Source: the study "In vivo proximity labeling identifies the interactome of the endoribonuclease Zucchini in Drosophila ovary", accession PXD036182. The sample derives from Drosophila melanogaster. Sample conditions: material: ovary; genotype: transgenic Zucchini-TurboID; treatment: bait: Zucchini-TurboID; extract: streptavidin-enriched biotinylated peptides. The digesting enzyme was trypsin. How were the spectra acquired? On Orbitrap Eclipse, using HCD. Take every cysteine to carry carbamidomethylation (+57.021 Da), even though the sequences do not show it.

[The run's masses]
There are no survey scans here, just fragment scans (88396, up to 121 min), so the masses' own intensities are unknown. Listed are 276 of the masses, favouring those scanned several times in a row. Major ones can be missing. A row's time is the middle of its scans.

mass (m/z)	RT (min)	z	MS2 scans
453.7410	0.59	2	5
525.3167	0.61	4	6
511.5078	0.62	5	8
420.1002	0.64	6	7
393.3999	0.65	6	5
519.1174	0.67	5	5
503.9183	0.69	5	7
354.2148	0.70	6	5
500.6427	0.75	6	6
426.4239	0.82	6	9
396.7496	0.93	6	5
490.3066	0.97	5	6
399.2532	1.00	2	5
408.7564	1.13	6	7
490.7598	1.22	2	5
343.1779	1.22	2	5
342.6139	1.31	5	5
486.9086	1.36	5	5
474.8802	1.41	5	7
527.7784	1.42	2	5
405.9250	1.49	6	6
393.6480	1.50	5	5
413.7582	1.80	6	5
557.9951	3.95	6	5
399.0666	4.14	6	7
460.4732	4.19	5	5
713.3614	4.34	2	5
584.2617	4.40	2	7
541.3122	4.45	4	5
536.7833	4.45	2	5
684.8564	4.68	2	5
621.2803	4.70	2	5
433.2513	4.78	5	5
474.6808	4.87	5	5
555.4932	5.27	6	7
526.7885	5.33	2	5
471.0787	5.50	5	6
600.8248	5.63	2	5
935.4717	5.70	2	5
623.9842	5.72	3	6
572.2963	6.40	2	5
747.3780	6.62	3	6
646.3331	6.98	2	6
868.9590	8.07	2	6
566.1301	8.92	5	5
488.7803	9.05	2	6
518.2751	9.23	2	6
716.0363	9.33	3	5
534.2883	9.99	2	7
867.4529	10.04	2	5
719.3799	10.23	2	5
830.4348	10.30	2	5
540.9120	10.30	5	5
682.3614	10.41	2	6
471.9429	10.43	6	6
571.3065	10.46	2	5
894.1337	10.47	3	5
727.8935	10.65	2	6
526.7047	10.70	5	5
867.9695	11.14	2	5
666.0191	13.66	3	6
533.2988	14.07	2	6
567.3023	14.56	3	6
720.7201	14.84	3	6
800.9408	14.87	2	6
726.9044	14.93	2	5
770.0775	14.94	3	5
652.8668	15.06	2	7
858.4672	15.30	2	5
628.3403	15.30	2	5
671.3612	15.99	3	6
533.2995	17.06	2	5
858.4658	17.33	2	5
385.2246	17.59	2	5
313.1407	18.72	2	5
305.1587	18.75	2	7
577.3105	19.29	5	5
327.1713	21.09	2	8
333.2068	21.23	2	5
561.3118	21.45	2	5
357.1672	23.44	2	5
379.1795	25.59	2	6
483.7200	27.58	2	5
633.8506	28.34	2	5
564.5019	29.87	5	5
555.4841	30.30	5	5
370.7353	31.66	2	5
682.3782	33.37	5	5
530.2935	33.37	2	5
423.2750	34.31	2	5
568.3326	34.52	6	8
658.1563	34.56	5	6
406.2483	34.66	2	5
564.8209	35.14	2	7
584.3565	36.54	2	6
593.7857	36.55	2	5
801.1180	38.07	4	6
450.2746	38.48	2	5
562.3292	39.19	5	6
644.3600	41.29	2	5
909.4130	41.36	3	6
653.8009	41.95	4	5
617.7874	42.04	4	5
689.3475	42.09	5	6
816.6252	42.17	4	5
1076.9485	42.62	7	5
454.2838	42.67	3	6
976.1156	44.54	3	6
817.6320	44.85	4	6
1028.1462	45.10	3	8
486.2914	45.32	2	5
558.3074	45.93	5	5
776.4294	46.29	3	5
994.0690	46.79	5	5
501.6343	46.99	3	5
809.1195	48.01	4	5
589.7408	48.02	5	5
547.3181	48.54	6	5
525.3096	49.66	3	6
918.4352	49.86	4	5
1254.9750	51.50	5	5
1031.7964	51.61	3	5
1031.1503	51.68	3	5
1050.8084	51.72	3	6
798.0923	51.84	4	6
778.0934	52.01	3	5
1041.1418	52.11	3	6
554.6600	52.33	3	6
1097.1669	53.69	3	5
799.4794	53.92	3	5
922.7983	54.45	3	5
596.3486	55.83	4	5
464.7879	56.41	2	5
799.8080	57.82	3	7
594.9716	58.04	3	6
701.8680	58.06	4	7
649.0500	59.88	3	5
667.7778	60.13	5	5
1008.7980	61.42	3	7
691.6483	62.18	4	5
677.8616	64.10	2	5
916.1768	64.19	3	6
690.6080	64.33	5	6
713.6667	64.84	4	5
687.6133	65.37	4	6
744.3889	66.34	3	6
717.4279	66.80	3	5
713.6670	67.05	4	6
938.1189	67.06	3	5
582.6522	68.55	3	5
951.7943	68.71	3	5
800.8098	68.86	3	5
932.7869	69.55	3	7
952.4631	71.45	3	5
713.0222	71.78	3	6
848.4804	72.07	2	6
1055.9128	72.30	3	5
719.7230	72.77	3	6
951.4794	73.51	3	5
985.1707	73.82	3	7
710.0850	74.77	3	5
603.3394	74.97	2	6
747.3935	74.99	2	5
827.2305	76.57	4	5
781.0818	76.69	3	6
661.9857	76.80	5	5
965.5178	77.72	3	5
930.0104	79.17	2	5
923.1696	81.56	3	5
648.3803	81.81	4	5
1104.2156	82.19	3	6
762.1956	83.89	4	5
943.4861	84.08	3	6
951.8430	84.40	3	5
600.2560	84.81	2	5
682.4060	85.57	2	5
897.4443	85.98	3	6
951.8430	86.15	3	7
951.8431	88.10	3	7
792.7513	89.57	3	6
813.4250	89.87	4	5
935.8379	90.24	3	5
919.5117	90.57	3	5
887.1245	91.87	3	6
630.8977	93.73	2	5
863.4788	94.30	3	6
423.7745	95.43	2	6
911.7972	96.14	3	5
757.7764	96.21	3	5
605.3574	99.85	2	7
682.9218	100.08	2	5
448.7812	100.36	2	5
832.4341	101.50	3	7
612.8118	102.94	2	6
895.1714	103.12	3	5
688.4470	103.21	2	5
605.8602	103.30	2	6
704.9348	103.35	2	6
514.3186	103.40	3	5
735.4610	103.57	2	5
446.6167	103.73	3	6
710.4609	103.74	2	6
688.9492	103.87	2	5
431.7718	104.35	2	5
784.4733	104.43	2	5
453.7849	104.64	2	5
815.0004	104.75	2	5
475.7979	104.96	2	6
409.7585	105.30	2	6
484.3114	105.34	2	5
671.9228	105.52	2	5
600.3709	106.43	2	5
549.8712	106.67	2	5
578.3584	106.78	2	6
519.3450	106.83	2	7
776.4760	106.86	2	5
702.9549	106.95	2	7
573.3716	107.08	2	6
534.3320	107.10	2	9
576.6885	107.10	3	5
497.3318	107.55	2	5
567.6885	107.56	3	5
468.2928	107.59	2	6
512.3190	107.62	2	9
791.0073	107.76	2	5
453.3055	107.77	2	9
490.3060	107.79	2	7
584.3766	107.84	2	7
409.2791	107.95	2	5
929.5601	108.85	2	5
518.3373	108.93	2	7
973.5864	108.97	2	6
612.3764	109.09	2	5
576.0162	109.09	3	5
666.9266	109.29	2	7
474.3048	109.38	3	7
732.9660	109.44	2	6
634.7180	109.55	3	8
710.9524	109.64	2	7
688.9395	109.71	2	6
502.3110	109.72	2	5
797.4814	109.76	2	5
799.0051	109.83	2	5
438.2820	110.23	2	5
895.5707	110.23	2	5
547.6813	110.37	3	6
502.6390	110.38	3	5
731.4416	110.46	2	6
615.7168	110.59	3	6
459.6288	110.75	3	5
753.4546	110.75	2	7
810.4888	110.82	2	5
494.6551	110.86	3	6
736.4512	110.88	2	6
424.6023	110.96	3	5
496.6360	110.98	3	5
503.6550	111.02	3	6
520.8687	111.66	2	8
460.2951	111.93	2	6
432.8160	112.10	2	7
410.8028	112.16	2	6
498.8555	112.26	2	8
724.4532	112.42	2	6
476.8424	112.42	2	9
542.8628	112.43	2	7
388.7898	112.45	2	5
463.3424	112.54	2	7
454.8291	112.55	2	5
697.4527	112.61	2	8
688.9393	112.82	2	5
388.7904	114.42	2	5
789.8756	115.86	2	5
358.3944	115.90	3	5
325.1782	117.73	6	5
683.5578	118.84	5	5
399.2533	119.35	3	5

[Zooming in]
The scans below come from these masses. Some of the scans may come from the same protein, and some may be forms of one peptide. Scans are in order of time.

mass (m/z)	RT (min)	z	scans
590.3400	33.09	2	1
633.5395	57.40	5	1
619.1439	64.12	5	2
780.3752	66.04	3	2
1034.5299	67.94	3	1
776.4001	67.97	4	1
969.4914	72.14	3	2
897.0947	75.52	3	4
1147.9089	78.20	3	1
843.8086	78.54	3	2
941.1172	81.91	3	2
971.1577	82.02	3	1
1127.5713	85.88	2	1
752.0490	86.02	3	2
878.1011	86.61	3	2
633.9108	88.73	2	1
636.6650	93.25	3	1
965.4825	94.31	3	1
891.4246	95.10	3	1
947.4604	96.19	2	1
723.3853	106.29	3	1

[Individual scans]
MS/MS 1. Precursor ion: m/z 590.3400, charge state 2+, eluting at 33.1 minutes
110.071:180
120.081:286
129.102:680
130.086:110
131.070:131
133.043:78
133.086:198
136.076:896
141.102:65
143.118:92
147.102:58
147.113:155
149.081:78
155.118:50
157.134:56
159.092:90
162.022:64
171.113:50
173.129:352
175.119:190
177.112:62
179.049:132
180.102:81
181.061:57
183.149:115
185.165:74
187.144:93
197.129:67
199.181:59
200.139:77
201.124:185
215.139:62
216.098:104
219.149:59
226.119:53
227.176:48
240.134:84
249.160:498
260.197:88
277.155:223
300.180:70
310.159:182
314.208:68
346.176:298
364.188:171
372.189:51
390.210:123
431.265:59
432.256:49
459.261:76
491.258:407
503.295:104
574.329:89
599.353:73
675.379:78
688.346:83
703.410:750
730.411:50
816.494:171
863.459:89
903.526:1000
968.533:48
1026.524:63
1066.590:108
Suggested sequence: LYSILVTGSAR (99%)
From: Peptide transporter family 1 (yin, P91679)
Interpreted peaks: Imm-Y at 136.076, internal SI-CO at 173.129, y1 at 175.119, internal IL-CO at 199.181, internal SI at 201.124, internal GSA at 216.098, internal IL at 227.176, a2 at 249.160, b2 at 277.155, internal SIL at 314.208, b3-H2O at 346.176, b3 at 364.188, y4 at 390.210, b4-H2O at 459.261, y5 at 491.258, y7 at 703.410, y8 at 816.494, y9 at 903.526, y10 at 1066.590

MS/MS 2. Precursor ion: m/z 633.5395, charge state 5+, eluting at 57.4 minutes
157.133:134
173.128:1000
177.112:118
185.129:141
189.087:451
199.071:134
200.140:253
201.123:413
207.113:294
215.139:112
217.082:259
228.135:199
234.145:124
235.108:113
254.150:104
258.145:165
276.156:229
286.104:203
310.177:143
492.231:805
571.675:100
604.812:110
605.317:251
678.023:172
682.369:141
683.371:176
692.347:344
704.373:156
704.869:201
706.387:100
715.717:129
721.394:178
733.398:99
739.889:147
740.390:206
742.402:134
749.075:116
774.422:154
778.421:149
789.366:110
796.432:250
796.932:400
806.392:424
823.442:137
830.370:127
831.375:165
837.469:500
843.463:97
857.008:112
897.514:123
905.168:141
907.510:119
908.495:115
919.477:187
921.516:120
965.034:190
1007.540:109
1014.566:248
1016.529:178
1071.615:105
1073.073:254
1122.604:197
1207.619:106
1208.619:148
Suggested sequence: unidentified

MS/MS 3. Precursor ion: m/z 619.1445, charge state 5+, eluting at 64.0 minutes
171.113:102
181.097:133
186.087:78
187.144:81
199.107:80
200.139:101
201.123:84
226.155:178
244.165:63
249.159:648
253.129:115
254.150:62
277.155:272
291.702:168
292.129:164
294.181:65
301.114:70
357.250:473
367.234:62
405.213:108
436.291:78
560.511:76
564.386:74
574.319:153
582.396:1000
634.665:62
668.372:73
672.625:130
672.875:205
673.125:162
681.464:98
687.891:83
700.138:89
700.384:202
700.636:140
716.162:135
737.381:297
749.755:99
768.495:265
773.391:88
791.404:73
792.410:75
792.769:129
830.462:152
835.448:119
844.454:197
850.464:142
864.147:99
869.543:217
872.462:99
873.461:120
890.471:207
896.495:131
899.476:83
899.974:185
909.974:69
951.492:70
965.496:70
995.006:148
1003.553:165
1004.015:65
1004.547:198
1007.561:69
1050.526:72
Suggested sequence: LYQPTLESMAKLIRASTTSMTSVPKPLK (90%)
From: 26S proteasome non-ATPase regulatory subunit 2 (Rpn1, Q9VW54)
Interpreted peaks: internal PT-CO at 171.113, internal PT-H2O at 181.097, internal PT at 199.107, internal AK at 200.139, internal PK at 226.155, a2 at 249.159, b2 at 277.155, y5++ at 291.702, internal YQ at 292.129, y3 at 357.250, b3 at 405.213, internal PKPL at 436.291, y5 at 582.396, y6 at 681.464, y21+++ at 749.755, y7 at 768.495, y22+++ at 792.769, y23+++ at 830.462, y16-NH3++ at 850.464, y24+++ at 864.147, y8 at 869.543, y25+++ at 896.495

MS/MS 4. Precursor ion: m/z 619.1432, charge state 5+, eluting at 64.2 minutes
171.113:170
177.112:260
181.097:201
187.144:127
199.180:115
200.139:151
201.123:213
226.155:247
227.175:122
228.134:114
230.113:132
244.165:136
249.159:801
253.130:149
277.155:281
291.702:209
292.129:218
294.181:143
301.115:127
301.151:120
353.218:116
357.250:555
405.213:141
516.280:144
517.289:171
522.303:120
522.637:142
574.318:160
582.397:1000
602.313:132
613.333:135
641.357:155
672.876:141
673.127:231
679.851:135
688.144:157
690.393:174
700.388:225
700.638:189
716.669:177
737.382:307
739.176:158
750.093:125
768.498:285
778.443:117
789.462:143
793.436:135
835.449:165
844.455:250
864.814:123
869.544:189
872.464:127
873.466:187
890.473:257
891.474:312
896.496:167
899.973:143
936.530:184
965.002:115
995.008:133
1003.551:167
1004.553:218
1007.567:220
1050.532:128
Same precursor as scan 3 and at about the same time. Shared peaks include scan 3's b2, b3, y3, y5, y5++, y7, y8 and y25+++.
Suggested sequence: LYQPTLESMAKLIRASTTSMTSVPKPLK (60%)
From: 26S proteasome non-ATPase regulatory subunit 2 (Rpn1, Q9VW54), if the peptide is right
Interpreted peaks: a2 at 249.159, b2 at 277.155, y5++ at 291.702, y3 at 357.250, b3 at 405.213, y5 at 582.397, b12-NH3++ at 679.851, y7 at 768.498, y15-H2O++ at 793.436, y8 at 869.544, y25+++ at 896.496

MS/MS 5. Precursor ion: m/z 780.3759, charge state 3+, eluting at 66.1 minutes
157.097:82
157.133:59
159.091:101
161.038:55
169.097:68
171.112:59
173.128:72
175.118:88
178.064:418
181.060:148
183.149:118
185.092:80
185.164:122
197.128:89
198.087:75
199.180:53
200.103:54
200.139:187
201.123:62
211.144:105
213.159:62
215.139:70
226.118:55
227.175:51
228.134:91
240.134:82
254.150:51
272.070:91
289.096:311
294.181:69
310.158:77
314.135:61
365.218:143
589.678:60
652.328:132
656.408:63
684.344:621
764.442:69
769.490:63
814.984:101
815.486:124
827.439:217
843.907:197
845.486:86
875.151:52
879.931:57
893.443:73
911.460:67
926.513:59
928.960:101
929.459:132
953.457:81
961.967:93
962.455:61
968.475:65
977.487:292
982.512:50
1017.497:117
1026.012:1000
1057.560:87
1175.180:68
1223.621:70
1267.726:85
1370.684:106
Suggested sequence: CQPPAGNMIFGVSRCIADAFK (90%)
From: Peptide transporter family 1 (yin, P91679)
Interpreted peaks: internal PAG at 226.118, b2-NH3 at 272.070, b2 at 289.096, y2 at 294.181, y3 at 365.218, y19+++ at 684.344, y16++ at 893.443, y17++ at 928.960, y17++ iso1 at 929.459, y18-H2O++ at 968.475, y18++ at 977.487, y19-NH3++ at 1017.497, y19++ at 1026.012, y11 at 1223.621, y12 at 1370.684

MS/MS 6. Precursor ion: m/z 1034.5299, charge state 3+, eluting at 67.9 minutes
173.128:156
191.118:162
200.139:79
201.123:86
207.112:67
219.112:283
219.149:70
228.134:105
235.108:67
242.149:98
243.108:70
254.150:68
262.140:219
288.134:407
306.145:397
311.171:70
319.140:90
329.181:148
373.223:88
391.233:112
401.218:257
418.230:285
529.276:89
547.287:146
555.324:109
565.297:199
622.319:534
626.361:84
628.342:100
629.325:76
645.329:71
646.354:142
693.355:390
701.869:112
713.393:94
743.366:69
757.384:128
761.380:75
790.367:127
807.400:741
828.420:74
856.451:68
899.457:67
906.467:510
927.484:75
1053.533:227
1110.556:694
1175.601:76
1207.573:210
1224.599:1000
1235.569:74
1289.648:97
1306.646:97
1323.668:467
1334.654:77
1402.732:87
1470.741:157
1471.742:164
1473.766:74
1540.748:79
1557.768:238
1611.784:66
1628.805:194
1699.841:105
Suggested sequence: FASIQVDSAKQNLAASFVNGFVNAGFGVDK (99%)
From: 26S proteasome non-ATPase regulatory subunit 2 (Rpn1, Q9VW54)
Interpreted peaks: internal SI-CO at 173.128, a2 at 191.118, internal AK at 200.139, internal SI at 201.123, internal SF-CO at 207.112, b2 at 219.112, internal QV at 228.134, internal SF at 235.108, internal IQ at 242.149, internal QN at 243.108, y2 at 262.140, b3-H2O at 288.134, b3 at 306.145, internal SIQ-H2O at 311.171, internal NGF at 319.140, internal SIQ at 329.181, b4-H2O at 401.218, y4 at 418.230, b5-H2O at 529.276, b5 at 547.287, y5 at 565.297, y6 at 622.319, b6-H2O at 628.342, b6-NH3 at 629.325, b12++ at 645.329, b6 at 646.354, y7 at 693.355, b13++ at 701.869, b7-H2O at 743.366, b7 at 761.380, y8-NH3 at 790.367, y8 at 807.400, y9 at 906.467, y10 at 1053.533, y11 at 1110.556, b11 at 1175.601, y12-NH3 at 1207.573, y12 at 1224.599, b12 at 1289.648, y13-NH3 at 1306.646, y13 at 1323.668, b13 at 1402.732, y14 at 1470.741, y14 iso1 at 1471.742, b14 at 1473.766, y15-NH3 at 1540.748, y15 at 1557.768, y16-NH3 at 1611.784, y16 at 1628.805, y17 at 1699.841

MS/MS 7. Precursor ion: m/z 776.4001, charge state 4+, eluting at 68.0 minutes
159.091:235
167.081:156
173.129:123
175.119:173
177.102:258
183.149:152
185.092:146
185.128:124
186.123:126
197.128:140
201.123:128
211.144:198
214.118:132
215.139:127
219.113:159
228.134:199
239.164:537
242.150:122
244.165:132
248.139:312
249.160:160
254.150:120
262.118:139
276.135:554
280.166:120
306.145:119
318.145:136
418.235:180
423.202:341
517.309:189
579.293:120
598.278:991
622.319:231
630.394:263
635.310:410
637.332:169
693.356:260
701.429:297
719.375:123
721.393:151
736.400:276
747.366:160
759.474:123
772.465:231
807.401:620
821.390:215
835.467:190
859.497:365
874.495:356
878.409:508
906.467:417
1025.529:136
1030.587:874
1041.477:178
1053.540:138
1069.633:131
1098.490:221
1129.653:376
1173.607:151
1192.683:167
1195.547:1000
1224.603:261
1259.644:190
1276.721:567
Suggested sequence: FASIQVDSAKQNLAASFVNGFVNAGFGVDK selected as M+1 (90%)
From: 26S proteasome non-ATPase regulatory subunit 2 (Rpn1, Q9VW54)
Interpreted peaks: b2 at 219.113, b3 at 306.145, y6 at 622.319, y7 at 693.356, y8 at 807.401, y9 at 906.467, y10 at 1053.540, y12 at 1224.603

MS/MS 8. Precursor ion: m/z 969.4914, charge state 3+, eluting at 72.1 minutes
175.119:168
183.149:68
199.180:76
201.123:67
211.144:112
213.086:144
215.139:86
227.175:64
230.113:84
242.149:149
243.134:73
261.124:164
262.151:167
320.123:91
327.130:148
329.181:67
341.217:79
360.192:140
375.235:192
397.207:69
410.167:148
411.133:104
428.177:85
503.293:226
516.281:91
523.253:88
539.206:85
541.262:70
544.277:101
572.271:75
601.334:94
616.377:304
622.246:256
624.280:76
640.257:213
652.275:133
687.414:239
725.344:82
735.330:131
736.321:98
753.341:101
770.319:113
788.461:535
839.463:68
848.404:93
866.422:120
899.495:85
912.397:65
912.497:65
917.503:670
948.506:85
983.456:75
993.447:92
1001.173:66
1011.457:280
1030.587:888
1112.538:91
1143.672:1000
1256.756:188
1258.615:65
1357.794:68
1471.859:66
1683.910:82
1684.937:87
Suggested sequence: LQSCYPYVPDPDNTIILETALQLSR (99%)
From: 26S proteasome non-ATPase regulatory subunit 2 (Rpn1, Q9VW54)
Interpreted peaks: y1 at 175.119, internal II-CO at 199.180, internal LS at 201.123, internal PD at 213.086, internal TI at 215.139, internal II at 227.175, b2 at 242.149, internal LE at 243.134, internal YP at 261.124, y2 at 262.151, internal PDN at 327.130, b3 at 329.181, internal PYV at 360.192, y3 at 375.235, internal SCY at 411.133, internal PDNT at 428.177, y4 at 503.293, internal YPYV at 523.253, internal PDPDN at 539.206, internal PDNTI at 541.262, internal PYVPD at 572.271, y5 at 616.377, a5 at 624.280, internal PDPDNT at 640.257, b5 at 652.275, y6 at 687.414, y7 at 788.461, y8-H2O at 899.495, b7 at 912.397, y8 at 917.503, y17++ at 948.506, b8-H2O at 993.447, b8 at 1011.457, y9 at 1030.587, y10 at 1143.672, y11 at 1256.756, y12 at 1357.794, y13 at 1471.859

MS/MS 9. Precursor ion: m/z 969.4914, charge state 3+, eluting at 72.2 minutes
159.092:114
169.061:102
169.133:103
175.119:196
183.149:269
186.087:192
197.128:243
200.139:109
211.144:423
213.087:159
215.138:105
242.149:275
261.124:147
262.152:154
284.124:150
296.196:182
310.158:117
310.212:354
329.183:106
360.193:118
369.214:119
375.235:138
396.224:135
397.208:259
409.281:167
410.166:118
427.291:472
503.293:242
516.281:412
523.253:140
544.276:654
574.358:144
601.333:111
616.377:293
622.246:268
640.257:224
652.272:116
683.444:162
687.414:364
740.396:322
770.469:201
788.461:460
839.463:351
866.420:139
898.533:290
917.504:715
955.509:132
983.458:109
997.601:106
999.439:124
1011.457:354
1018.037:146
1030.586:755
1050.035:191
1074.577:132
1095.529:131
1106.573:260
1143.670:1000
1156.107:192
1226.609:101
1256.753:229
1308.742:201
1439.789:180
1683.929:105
Same precursor as scan 8 and at about the same time. Shared peaks include scan 8's y4, y5, y6, y7, y8, y9, y10 and y11.
Suggested sequence: LQSCYPYVPDPDNTIILETALQLSR (99%)
From: 26S proteasome non-ATPase regulatory subunit 2 (Rpn1, Q9VW54)
Interpreted peaks: y1 at 175.119, b2 at 242.149, y2 at 262.152, b3 at 329.183, internal PYV at 360.193, y3 at 375.235, y4 at 503.293, internal YPYV at 523.253, y5 at 616.377, internal PDPDNT at 640.257, b5 at 652.272, y6 at 687.414, y7 at 788.461, y8 at 917.504, a8 at 983.458, b8 at 1011.457, y9 at 1030.586, y10 at 1143.670, y11 at 1256.753, y15 at 1683.929

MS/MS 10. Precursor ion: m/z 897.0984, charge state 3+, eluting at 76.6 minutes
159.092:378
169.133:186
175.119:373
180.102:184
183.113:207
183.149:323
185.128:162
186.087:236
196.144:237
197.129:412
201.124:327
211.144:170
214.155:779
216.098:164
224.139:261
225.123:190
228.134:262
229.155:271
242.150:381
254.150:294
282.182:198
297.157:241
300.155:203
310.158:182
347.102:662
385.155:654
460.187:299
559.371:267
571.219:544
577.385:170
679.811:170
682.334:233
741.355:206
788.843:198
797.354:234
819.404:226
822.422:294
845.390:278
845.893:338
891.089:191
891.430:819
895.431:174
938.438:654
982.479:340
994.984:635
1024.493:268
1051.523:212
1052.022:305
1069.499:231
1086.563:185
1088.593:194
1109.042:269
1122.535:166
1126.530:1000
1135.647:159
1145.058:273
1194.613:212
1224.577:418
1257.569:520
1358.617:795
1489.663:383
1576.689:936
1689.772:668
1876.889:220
Suggested sequence: QLCADIISVLSMTMGSGKDCLAYR (99%)
From: 26S proteasome non-ATPase regulatory subunit 2 (Rpn1, Q9VW54)
Interpreted peaks: y1 at 175.119, internal IS-H2O at 183.113, internal LA at 185.128, internal IS at 201.124, a2 at 214.155, b2-H2O at 224.139, b2-NH3 at 225.123, b2 at 242.150, internal ADI at 300.155, internal CAD at 347.102, b3-NH3 at 385.155, internal LCAD at 460.187, b5-NH3 at 571.219, y12++ at 679.811, y5 at 682.334, y14++ at 788.843, y6 at 797.354, y15++ at 845.390, y15++ iso1 at 845.893, precursor-H2O+++ at 891.089, precursor-NH3+++ at 891.430, y17++ at 938.438, y8 at 982.479, y18++ at 994.984, y19++ at 1051.523, y19++ iso1 at 1052.022, y9 at 1069.499, y20++ at 1109.042, y10 at 1126.530, y22++ at 1224.577, y11 at 1257.569, y12 at 1358.617, y13 at 1489.663, y14 at 1576.689, y15 at 1689.772

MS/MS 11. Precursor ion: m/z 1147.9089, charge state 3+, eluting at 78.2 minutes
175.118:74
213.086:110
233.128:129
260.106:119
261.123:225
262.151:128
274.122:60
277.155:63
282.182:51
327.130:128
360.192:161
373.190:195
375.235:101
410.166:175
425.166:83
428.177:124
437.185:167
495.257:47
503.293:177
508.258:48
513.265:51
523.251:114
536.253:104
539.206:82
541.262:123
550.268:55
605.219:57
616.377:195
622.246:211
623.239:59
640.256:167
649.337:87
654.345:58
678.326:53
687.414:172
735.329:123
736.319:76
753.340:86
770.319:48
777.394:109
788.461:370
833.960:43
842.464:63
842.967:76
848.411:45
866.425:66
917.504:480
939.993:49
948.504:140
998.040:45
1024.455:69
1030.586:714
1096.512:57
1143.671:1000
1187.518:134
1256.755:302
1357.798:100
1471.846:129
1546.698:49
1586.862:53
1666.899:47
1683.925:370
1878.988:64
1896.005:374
Relative to scan 8, the neutral mass is about 535.25 Da heavier. The peaks in common include scan 8's y7, y8, y9, y10, y11, y12, y13 and y17++. Shifted by that mass: that scan's b2 to 777.394 (b6 here), b5 to 1187.518 (b9 here), b8 to 1546.698 (b12 here).
Suggested sequence: VCLYLQSCYPYVPDPDNTIILETALQLSR (99%)
From: 26S proteasome non-ATPase regulatory subunit 2 (Rpn1, Q9VW54)
Interpreted peaks: y1 at 175.118, internal PD at 213.086, internal YP-CO at 233.128, b2 at 260.106, internal YP at 261.123, y2 at 262.151, internal CL at 274.122, internal LY at 277.155, internal PDN at 327.130, internal PYV at 360.192, b3 at 373.190, y3 at 375.235, internal PDPD at 425.166, internal PDNT at 428.177, internal CLY at 437.185, y4 at 503.293, a4 at 508.258, internal YPYV at 523.251, b4 at 536.253, internal PDPDN at 539.206, internal PDNTI at 541.262, internal CLYL at 550.268, y5 at 616.377, internal PDPDNT at 640.256, b5 at 649.337, internal PDNTII at 654.345, y6 at 687.414, b6 at 777.394, y7 at 788.461, y15-NH3++ at 833.960, y15++ at 842.464, y15++ iso1 at 842.967, y8 at 917.504, y17-NH3++ at 939.993, y17++ at 948.504, y18++ at 998.040, b8 at 1024.455, y9 at 1030.586, y10 at 1143.671, b9 at 1187.518, y11 at 1256.755, y12 at 1357.798, y13 at 1471.846, b12 at 1546.698, y14 at 1586.862, y15-NH3 at 1666.899, y15 at 1683.925, y17-NH3 at 1878.988, y17 at 1896.005

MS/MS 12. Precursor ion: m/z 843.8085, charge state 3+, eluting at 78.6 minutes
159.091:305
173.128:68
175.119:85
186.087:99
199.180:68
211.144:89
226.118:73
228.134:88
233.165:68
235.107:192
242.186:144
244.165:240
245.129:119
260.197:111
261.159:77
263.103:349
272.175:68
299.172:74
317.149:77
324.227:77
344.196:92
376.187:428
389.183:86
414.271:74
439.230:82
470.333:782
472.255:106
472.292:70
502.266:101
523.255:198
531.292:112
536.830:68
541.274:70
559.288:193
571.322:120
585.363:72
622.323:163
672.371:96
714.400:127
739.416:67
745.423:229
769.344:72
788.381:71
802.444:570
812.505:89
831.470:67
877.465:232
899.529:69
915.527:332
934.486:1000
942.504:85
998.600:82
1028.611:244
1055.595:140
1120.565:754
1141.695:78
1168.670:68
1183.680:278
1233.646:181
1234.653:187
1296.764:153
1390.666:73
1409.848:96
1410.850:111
Suggested sequence: IKPFVQVSVGQLLWGYEDPLLK (99%)
From: Scavenger receptor class B member 1 (emp, Q8IGY0)
Interpreted peaks: Imm-W at 159.091, internal GQ at 186.087, internal PL at 211.144, internal VQ at 228.134, b2 at 242.186, internal PF at 245.129, y2 at 260.197, internal GQL at 299.172, internal PLL at 324.227, internal PFV at 344.196, y4 at 470.333, internal PFVQ at 472.255, internal KPFV at 472.292, internal PFVQV at 571.322, y5 at 585.363, y6 at 714.400, b7 at 812.505, y7 at 877.465, b8 at 899.529, y8 at 934.486, b9 at 998.600, y9 at 1120.565, b11 at 1183.680, y10 at 1233.646, y10 iso1 at 1234.653, b12 at 1296.764, b13 at 1409.848, b13 iso1 at 1410.850

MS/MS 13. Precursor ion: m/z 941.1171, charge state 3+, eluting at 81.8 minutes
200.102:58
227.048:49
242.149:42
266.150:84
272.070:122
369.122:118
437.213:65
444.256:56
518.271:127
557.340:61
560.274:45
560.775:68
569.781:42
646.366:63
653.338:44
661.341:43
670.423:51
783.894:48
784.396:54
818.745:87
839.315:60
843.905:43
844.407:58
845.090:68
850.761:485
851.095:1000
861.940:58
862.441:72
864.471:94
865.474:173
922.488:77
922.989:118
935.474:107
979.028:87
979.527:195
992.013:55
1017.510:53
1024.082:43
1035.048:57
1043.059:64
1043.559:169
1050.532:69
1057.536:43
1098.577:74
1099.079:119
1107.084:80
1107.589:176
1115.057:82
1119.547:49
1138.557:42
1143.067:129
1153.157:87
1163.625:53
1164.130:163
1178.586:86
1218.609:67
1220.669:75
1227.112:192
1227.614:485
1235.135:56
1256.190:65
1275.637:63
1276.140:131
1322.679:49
Suggested sequence: CQ[Ammonia-loss]PPAGNMIFGVSRCIADAFKGWQK (90%)
From: Peptide transporter family 1 (yin, P91679)
Interpreted peaks: internal PPA at 266.150, b2 at 272.070, b3 at 369.122, internal PPAGN at 437.213, y4 at 518.271, y5 at 646.366, y13++ at 783.894, y13++ iso1 at 784.396, b8 at 839.315, y23+++ at 850.761, y23+++ iso1 at 851.095, y15++ at 861.940, y15++ iso1 at 862.441, y7 at 864.471, y16++ at 935.474, y17++ at 992.013, y9 at 1050.532, y18++ at 1057.536, y20++ at 1143.067, y10 at 1163.625, y21++ at 1178.586, y22-NH3++ at 1218.609, y22++ at 1227.112, y22++ iso1 at 1227.614, y23++ at 1275.637, y23++ iso1 at 1276.140

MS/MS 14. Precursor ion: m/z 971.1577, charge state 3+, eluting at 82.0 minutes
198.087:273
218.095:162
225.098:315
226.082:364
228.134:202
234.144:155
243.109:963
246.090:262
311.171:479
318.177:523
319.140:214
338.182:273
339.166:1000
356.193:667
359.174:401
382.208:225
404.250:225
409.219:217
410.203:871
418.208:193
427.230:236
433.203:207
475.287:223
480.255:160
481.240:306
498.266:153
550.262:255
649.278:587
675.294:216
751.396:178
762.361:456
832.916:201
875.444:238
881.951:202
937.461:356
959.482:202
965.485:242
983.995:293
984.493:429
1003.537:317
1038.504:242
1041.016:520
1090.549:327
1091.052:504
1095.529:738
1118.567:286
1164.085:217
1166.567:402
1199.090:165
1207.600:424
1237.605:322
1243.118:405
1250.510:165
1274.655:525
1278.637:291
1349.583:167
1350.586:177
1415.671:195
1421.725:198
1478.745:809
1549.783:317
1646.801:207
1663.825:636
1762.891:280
Suggested sequence: QNLAASFVNGFVNAGFGVDKLLSEDGNK (99%)
From: 26S proteasome non-ATPase regulatory subunit 2 (Rpn1, Q9VW54)
Interpreted peaks: b2-H2O at 225.098, b2-NH3 at 226.082, internal NL at 228.134, b2 at 243.109, y3 at 318.177, internal NGF at 319.140, b3-H2O at 338.182, b3-NH3 at 339.166, b3 at 356.193, b4-H2O at 409.219, b4-NH3 at 410.203, internal FVNG at 418.208, b4 at 427.230, y4 at 433.203, b5-H2O at 480.255, b5-NH3 at 481.240, b5 at 498.266, y6 at 649.278, y7 at 762.361, y8 at 875.444, y17++ at 881.951, precursor-NH3+++ at 965.485, y19++ at 983.995, b10-H2O at 984.493, y9 at 1003.537, y20++ at 1041.016, y21++ at 1090.549, y21++ iso1 at 1091.052, y10 at 1118.567, y22++ at 1164.085, y23-NH3++ at 1199.090, y23++ at 1207.600, y24++ at 1243.118, y12 at 1274.655, y25++ at 1278.637, y13 at 1421.725, y14 at 1478.745, y15 at 1549.783, y16-NH3 at 1646.801, y16 at 1663.825, y17 at 1762.891
Probable second peptide in the scan: NMITGTSQADCAVLIVAAGTGEFEAGISK (3+, m/z 971.15): y2 at 234.144, b2 at 246.090, b3 at 359.174, y4 at 404.250, y5 at 475.287, y7 at 751.396, y9 at 937.461, y10 at 1038.504, y11 at 1095.529, y12 at 1166.567, y13 at 1237.605, b12 at 1250.510, b13 at 1349.583

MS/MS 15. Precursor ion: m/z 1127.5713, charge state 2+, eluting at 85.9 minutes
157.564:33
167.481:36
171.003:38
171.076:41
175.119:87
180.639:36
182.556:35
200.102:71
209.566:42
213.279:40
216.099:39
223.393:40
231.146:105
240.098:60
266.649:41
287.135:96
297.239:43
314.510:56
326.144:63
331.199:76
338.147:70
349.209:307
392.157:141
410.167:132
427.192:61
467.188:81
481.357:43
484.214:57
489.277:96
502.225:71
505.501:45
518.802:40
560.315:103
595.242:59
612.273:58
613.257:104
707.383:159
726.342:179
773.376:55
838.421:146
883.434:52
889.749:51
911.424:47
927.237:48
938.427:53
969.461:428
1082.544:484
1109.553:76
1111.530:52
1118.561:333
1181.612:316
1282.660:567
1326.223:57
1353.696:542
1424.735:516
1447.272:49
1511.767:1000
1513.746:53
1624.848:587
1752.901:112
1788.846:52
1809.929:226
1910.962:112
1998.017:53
Suggested sequence: QAGSTGQLSAATVIMMFAGSVAR (99%)
From: Mannose-P-dolichol utilization defect 1 protein homolog (CG3792, Q9VMW8)
Interpreted peaks: y1 at 175.119, b2 at 200.102, internal AGS at 216.099, b3-NH3 at 240.098, internal TGQ at 287.135, b4-H2O at 326.144, b5-H2O at 427.192, b6-H2O at 484.214, y5 at 489.277, b6 at 502.225, y6 at 560.315, b7-H2O at 612.273, b7-NH3 at 613.257, y7 at 707.383, b8-NH3 at 726.342, y8 at 838.421, y9 at 969.461, y10 at 1082.544, precursor-H2O++ at 1118.561, y11 at 1181.612, y12 at 1282.660, y13 at 1353.696, y14 at 1424.735, y15 at 1511.767, y16 at 1624.848, y17 at 1752.901, y18 at 1809.929, y19 at 1910.962, y20 at 1998.017

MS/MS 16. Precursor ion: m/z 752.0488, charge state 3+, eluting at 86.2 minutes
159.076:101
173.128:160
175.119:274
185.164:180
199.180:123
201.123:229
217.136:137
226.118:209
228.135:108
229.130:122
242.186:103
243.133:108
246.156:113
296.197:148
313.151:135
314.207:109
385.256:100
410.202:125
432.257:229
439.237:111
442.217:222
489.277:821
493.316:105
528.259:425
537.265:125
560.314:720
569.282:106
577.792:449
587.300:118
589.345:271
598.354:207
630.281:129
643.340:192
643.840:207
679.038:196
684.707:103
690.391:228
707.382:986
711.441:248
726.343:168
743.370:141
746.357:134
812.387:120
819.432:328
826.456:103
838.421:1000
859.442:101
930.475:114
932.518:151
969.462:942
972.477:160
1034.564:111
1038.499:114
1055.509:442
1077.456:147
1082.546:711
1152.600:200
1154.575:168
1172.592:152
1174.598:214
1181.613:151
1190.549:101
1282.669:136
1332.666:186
Same neutral mass as scan 15, at another charge and at about the same time. Recurring here: that scan's y5, y6, y7, y8, y9, y10, y11 and y12.
Suggested sequence: QAGSTGQLSAATVIMMFAGSVAR (99%)
From: Mannose-P-dolichol utilization defect 1 protein homolog (CG3792, Q9VMW8)
Interpreted peaks: internal TG at 159.076, internal LS-CO at 173.128, y1 at 175.119, internal LS at 201.123, a3 at 229.130, y2 at 246.156, internal TVI-H2O at 296.197, internal TVI at 314.207, y4 at 432.257, y5 at 489.277, y6 at 560.314, b7 at 630.281, y7 at 707.382, b8-NH3 at 726.343, b8 at 743.370, b9-H2O at 812.387, y8 at 838.421, y9 at 969.462, b11 at 972.477, b12-H2O at 1055.509, y10 at 1082.546, b13-H2O at 1154.575, b13 at 1172.592, y11 at 1181.613, y12 at 1282.669

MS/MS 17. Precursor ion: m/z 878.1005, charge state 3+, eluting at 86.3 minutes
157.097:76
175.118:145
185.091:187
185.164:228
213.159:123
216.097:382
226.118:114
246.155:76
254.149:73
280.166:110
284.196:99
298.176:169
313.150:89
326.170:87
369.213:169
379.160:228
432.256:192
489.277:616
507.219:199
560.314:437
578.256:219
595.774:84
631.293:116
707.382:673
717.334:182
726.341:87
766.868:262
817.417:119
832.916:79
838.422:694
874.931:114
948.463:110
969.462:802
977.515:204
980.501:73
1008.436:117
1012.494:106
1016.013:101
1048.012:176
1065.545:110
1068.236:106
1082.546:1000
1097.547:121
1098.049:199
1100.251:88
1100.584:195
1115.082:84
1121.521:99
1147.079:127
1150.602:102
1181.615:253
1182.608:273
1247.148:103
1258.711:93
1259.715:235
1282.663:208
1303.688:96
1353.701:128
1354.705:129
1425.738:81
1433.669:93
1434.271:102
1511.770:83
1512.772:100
Against scan 15, the neutral mass is about 378.15 Da heavier. The peaks in common include scan 15's y7, y8, y9, y10, y11, y12, y13 and y15. Moved by the same mass: that scan's b2 to 578.256 (b5 here).
Suggested sequence: TNYQAGSTGQLSAATVIMMFAGSVAR (99%)
From: Mannose-P-dolichol utilization defect 1 protein homolog (CG3792, Q9VMW8)
Interpreted peaks: y1 at 175.118, internal VI-CO at 185.164, internal VI at 213.159, b2 at 216.097, y2 at 246.155, b3 at 379.160, y4 at 432.256, y5 at 489.277, b4 at 507.219, y6 at 560.314, b5 at 578.256, y7 at 707.382, y8 at 838.422, y9 at 969.462, b10 at 1008.436, y10 at 1082.546, b11 at 1121.521, y11 at 1181.615, y11 iso1 at 1182.608, y12 at 1282.663, y13 at 1353.701, y13 iso1 at 1354.705, b15-H2O at 1433.669, y15 at 1511.770, y15 iso1 at 1512.772

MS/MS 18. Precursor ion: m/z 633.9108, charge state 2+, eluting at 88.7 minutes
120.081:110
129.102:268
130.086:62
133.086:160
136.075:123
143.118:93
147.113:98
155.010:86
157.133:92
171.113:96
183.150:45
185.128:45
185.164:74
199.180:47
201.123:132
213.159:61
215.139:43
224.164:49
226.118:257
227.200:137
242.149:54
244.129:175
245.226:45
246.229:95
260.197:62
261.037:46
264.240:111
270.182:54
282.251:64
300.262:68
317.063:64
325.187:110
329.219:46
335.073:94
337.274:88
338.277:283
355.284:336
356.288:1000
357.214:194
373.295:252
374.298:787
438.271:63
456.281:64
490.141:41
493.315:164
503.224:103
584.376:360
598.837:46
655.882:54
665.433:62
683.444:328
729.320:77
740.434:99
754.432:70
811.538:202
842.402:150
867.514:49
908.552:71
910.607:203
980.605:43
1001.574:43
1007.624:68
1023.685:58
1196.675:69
Suggested sequence: GSVLVKVPQVLK (99%)
From: Mannose-P-dolichol utilization defect 1 protein homolog (CG3792, Q9VMW8)
Interpreted peaks: y1-H2O at 129.102, y1-NH3 at 130.086, y1 at 147.113, b3-H2O at 226.118, b3 at 244.129, y2 at 260.197, internal VPQ at 325.187, a4 at 329.219, b4 at 357.214, b5-H2O at 438.271, b5 at 456.281, b6 at 584.376, b7-H2O at 665.433, b7 at 683.444, y7 at 811.538, b9 at 908.552, y8 at 910.607, b10 at 1007.624, y9 at 1023.685

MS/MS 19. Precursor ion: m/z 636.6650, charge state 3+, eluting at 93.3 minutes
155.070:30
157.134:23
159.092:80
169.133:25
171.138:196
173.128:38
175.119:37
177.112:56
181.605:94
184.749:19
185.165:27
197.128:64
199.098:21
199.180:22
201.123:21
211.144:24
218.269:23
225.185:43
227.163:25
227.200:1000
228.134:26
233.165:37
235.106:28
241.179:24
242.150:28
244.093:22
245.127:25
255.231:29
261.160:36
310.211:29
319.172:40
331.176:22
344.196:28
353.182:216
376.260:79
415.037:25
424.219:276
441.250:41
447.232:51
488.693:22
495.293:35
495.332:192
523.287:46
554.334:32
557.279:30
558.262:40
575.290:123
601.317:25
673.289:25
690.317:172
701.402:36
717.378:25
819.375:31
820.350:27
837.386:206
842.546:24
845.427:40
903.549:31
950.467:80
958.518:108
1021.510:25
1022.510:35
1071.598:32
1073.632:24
Suggested sequence: LPFPVFWALFDQQGSR (99%)
From: Peptide transporter family 1 (yin, P91679)
Interpreted peaks: Imm-W at 159.092, y1 at 175.119, b2 at 211.144, y2-NH3 at 245.127, y3 at 319.172, internal FPV at 344.196, internal PFPV at 441.250, y4 at 447.232, b5 at 554.334, y5-H2O at 557.279, y5-NH3 at 558.262, y5 at 575.290, internal PVFWA at 601.317, y6-NH3 at 673.289, y6 at 690.317, b6 at 701.402, y7-H2O at 819.375, y7 at 837.386, y8 at 950.467, b8 at 958.518, y9 at 1021.510, b9 at 1071.598

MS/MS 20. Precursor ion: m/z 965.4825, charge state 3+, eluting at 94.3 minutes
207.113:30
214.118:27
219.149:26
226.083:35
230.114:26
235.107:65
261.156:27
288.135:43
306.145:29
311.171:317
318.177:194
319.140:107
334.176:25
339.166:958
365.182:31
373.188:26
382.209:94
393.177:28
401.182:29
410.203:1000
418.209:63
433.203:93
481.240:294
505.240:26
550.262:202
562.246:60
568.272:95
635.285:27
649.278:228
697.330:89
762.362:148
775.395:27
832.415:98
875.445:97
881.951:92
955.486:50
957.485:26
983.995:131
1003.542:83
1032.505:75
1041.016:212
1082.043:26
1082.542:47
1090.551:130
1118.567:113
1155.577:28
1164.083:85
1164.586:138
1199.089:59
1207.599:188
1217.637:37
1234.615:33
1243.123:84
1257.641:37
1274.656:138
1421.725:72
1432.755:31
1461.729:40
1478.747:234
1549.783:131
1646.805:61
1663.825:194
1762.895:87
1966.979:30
Against scan 14, this peptide measures about 17.03 Da lighter. Recurring here: scan 14's y17, y17++, y19++, y20++, y21++, y22++, y23++ and y24++. Shifted by that mass: scan 14's b2 to 226.083, b3 to 339.166, b4 to 410.203, b5 to 481.240.
Suggested sequence: [Gln->pyro-Glu]-QNLAASFVNGFVNAGFGVDKLLSEDGNK (99%)
From: 26S proteasome non-ATPase regulatory subunit 2 (Rpn1, Q9VW54)
Interpreted peaks: internal SF-CO at 207.113, internal VN at 214.118, b2 at 226.083, internal AAS at 230.114, internal SF at 235.107, y2 at 261.156, internal ASF-H2O at 288.135, internal ASF at 306.145, a3 at 311.171, y3 at 318.177, internal NGF at 319.140, internal SFV at 334.176, b3 at 339.166, a4 at 382.209, b4-NH3 at 393.177, b4 at 410.203, internal FVNG at 418.209, y4 at 433.203, b5 at 481.240, b6-H2O at 550.262, y5 at 562.246, b6 at 568.272, y6 at 649.278, b7-H2O at 697.330, y7 at 762.362, y15++ at 775.395, y16++ at 832.415, y8 at 875.445, y17++ at 881.951, y18++ at 955.486, y19++ at 983.995, y9 at 1003.542, y20-NH3++ at 1032.505, y20++ at 1041.016, y21-NH3++ at 1082.043, y21-NH3++ iso1 at 1082.542, y21++ at 1090.551, y10 at 1118.567, y22-NH3++ at 1155.577, y22++ at 1164.083, y22++ iso1 at 1164.586, y23-NH3++ at 1199.089, y23++ at 1207.599, y11 at 1217.637, y24-NH3++ at 1234.615, y24++ at 1243.123, y12-NH3 at 1257.641, y12 at 1274.656, y13 at 1421.725, y14-NH3 at 1461.729, y14 at 1478.747, y15 at 1549.783, y16-NH3 at 1646.805, y16 at 1663.825, y17 at 1762.895, y19 at 1966.979

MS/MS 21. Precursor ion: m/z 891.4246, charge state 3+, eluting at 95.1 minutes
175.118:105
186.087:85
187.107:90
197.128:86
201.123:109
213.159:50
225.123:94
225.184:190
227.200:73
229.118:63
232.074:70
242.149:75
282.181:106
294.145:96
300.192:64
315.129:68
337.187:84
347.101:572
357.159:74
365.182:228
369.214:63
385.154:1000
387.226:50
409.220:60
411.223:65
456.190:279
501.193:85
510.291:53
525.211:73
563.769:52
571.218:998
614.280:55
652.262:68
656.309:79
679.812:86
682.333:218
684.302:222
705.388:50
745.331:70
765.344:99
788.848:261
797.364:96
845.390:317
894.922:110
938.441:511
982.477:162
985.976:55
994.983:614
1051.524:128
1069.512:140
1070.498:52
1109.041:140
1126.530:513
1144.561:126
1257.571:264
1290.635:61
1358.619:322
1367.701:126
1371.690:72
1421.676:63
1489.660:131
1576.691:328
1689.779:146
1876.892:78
Compared with scan 10, this peptide measures about 17.02 Da lighter. Shared peaks include that scan's y13, y14, y14++, y15, y15++, y18++, y19++ and y20++. Moved by the same mass: that scan's b2 to 225.123.
Suggested sequence: [Gln->pyro-Glu]-QLCADIISVLSMTMGSGKDCLAYR (99%)
From: 26S proteasome non-ATPase regulatory subunit 2 (Rpn1, Q9VW54)
Interpreted peaks: y1 at 175.118, internal SV at 187.107, a2 at 197.128, internal IS at 201.123, internal VL at 213.159, b2 at 225.123, internal DI at 229.118, internal CA at 232.074, internal ISV-H2O at 282.181, internal ISV at 300.192, internal CAD at 347.101, a3 at 357.159, b3 at 385.154, internal SVLS at 387.226, y3 at 409.220, b4 at 456.190, y10++ at 563.769, b5 at 571.218, a6 at 656.309, y12++ at 679.812, y5 at 682.333, b6 at 684.302, y13++ at 745.331, y14++ at 788.848, y6 at 797.364, y15++ at 845.390, y16++ at 894.922, y8 at 982.477, y18-H2O++ at 985.976, y18++ at 994.983, y19++ at 1051.524, y9 at 1069.512, y20++ at 1109.041, y10 at 1126.530, y21++ at 1144.561, y11 at 1257.571, y12 at 1358.619, y13 at 1489.660, y14 at 1576.691, y15 at 1689.779

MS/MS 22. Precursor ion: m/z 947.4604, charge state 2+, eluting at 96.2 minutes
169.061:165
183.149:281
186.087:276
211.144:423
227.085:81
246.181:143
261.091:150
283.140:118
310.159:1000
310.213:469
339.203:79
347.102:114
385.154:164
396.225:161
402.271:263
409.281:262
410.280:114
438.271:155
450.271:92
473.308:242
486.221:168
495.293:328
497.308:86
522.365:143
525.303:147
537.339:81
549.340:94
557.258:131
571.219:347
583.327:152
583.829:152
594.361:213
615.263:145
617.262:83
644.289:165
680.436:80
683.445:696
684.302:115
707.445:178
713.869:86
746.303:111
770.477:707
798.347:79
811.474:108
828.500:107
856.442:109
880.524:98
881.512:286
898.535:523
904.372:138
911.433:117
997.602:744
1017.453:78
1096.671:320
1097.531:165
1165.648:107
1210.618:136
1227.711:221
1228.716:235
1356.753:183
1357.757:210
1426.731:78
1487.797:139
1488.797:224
Compared with scan 21, this peptide measures about 778.35 Da lighter. The peaks in common include that scan's b3, b5 and b6. Shifted by that mass: scan 21's y14 to 798.347 (y8 here), y15 to 911.433 (y9 here).
Suggested sequence: [Gln->pyro-Glu]-QLCADIISVLSMTMGSGK (90%)
From: 26S proteasome non-ATPase regulatory subunit 2 (Rpn1, Q9VW54)
Interpreted peaks: b3 at 385.154, b5 at 571.219, b6 at 684.302, y8 at 798.347, y9 at 911.433, y11 at 1097.531, y12 at 1210.618

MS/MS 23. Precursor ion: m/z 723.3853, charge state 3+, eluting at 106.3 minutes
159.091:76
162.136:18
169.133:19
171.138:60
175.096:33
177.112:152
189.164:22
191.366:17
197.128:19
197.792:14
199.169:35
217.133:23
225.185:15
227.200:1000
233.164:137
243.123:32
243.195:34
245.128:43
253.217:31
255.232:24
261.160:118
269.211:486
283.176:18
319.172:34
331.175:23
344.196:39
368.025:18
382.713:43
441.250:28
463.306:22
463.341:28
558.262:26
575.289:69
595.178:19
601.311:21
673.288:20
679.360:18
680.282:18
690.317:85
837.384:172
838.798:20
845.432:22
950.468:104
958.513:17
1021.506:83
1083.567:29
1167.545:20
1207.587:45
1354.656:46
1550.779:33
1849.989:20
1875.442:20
Against scan 19, the neutral mass is about 260.16 Da heavier. Shared peaks include scan 19's y3, y5, y6, y7, y8 and y9.
Suggested sequence: LFLPFPVFWALFDQQGSR (99%)
From: Peptide transporter family 1 (yin, P91679)
Interpreted peaks: Imm-W at 159.091, a2 at 233.164, b2 at 261.160, y3 at 319.172, internal FPV at 344.196, internal PFPV at 441.250, y5-NH3 at 558.262, y5 at 575.289, internal PVFWA at 601.311, y6-NH3 at 673.288, y6 at 690.317, y7 at 837.384, y8 at 950.468, y9 at 1021.506, y10 at 1207.587, y11 at 1354.656, y13 at 1550.779

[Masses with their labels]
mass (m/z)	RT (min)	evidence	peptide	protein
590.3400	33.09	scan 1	LYSILVTGSAR	yin
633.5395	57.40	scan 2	unknown	-
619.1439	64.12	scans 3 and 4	LYQPTLESMAKLIRASTTSMTSVPKPLK	Rpn1
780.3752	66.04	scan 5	CQPPAGNMIFGVSRCIADAFK	yin
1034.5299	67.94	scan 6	FASIQVDSAKQNLAASFVNGFVNAGFGVDK	Rpn1
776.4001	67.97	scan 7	FASIQVDSAKQNLAASFVNGFVNAGFGVDK selected as M+1	Rpn1
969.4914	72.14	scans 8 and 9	LQSCYPYVPDPDNTIILETALQLSR	Rpn1
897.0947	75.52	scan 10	QLCADIISVLSMTMGSGKDCLAYR	Rpn1
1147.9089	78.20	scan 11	VCLYLQSCYPYVPDPDNTIILETALQLSR	Rpn1
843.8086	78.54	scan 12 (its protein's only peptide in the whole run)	IKPFVQVSVGQLLWGYEDPLLK	emp (rests on one peptide)
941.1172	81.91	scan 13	CQ[Ammonia-loss]PPAGNMIFGVSRCIADAFKGWQK	yin
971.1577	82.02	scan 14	QNLAASFVNGFVNAGFGVDKLLSEDGNK	Rpn1
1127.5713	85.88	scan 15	QAGSTGQLSAATVIMMFAGSVAR	CG3792
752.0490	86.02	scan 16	QAGSTGQLSAATVIMMFAGSVAR	CG3792
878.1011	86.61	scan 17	TNYQAGSTGQLSAATVIMMFAGSVAR	CG3792
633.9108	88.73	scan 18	GSVLVKVPQVLK	CG3792
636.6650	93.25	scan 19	LPFPVFWALFDQQGSR	yin
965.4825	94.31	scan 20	[Gln->pyro-Glu]-QNLAASFVNGFVNAGFGVDKLLSEDGNK	Rpn1
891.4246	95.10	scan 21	[Gln->pyro-Glu]-QLCADIISVLSMTMGSGKDCLAYR	Rpn1
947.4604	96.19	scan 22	[Gln->pyro-Glu]-QLCADIISVLSMTMGSGK	Rpn1
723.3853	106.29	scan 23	LFLPFPVFWALFDQQGSR	yin

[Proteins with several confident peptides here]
- Scans 1, 5, 13, 19 and 23: 5 peptides of Peptide transporter family 1 (yin, P91679). These scans cover residues 234-258, 293-310 and 565-575 of its 743 residues.
- Scans 3, 6, 7, 8, 9, 10, 11, 14, 20, 21 and 22: 7 peptides of 26S proteasome non-ATPase regulatory subunit 2 (Rpn1, Q9VW54). These scans cover residues 68-95, 118-141, 225-253 and 356-393 of its 919 residues. Scan 4 may belong here too.
- Scans 15, 16, 17 and 18: 3 peptides of Mannose-P-dolichol utilization defect 1 protein homolog (CG3792, Q9VMW8). These scans cover residues 48-59 and 170-195 of its 252 residues.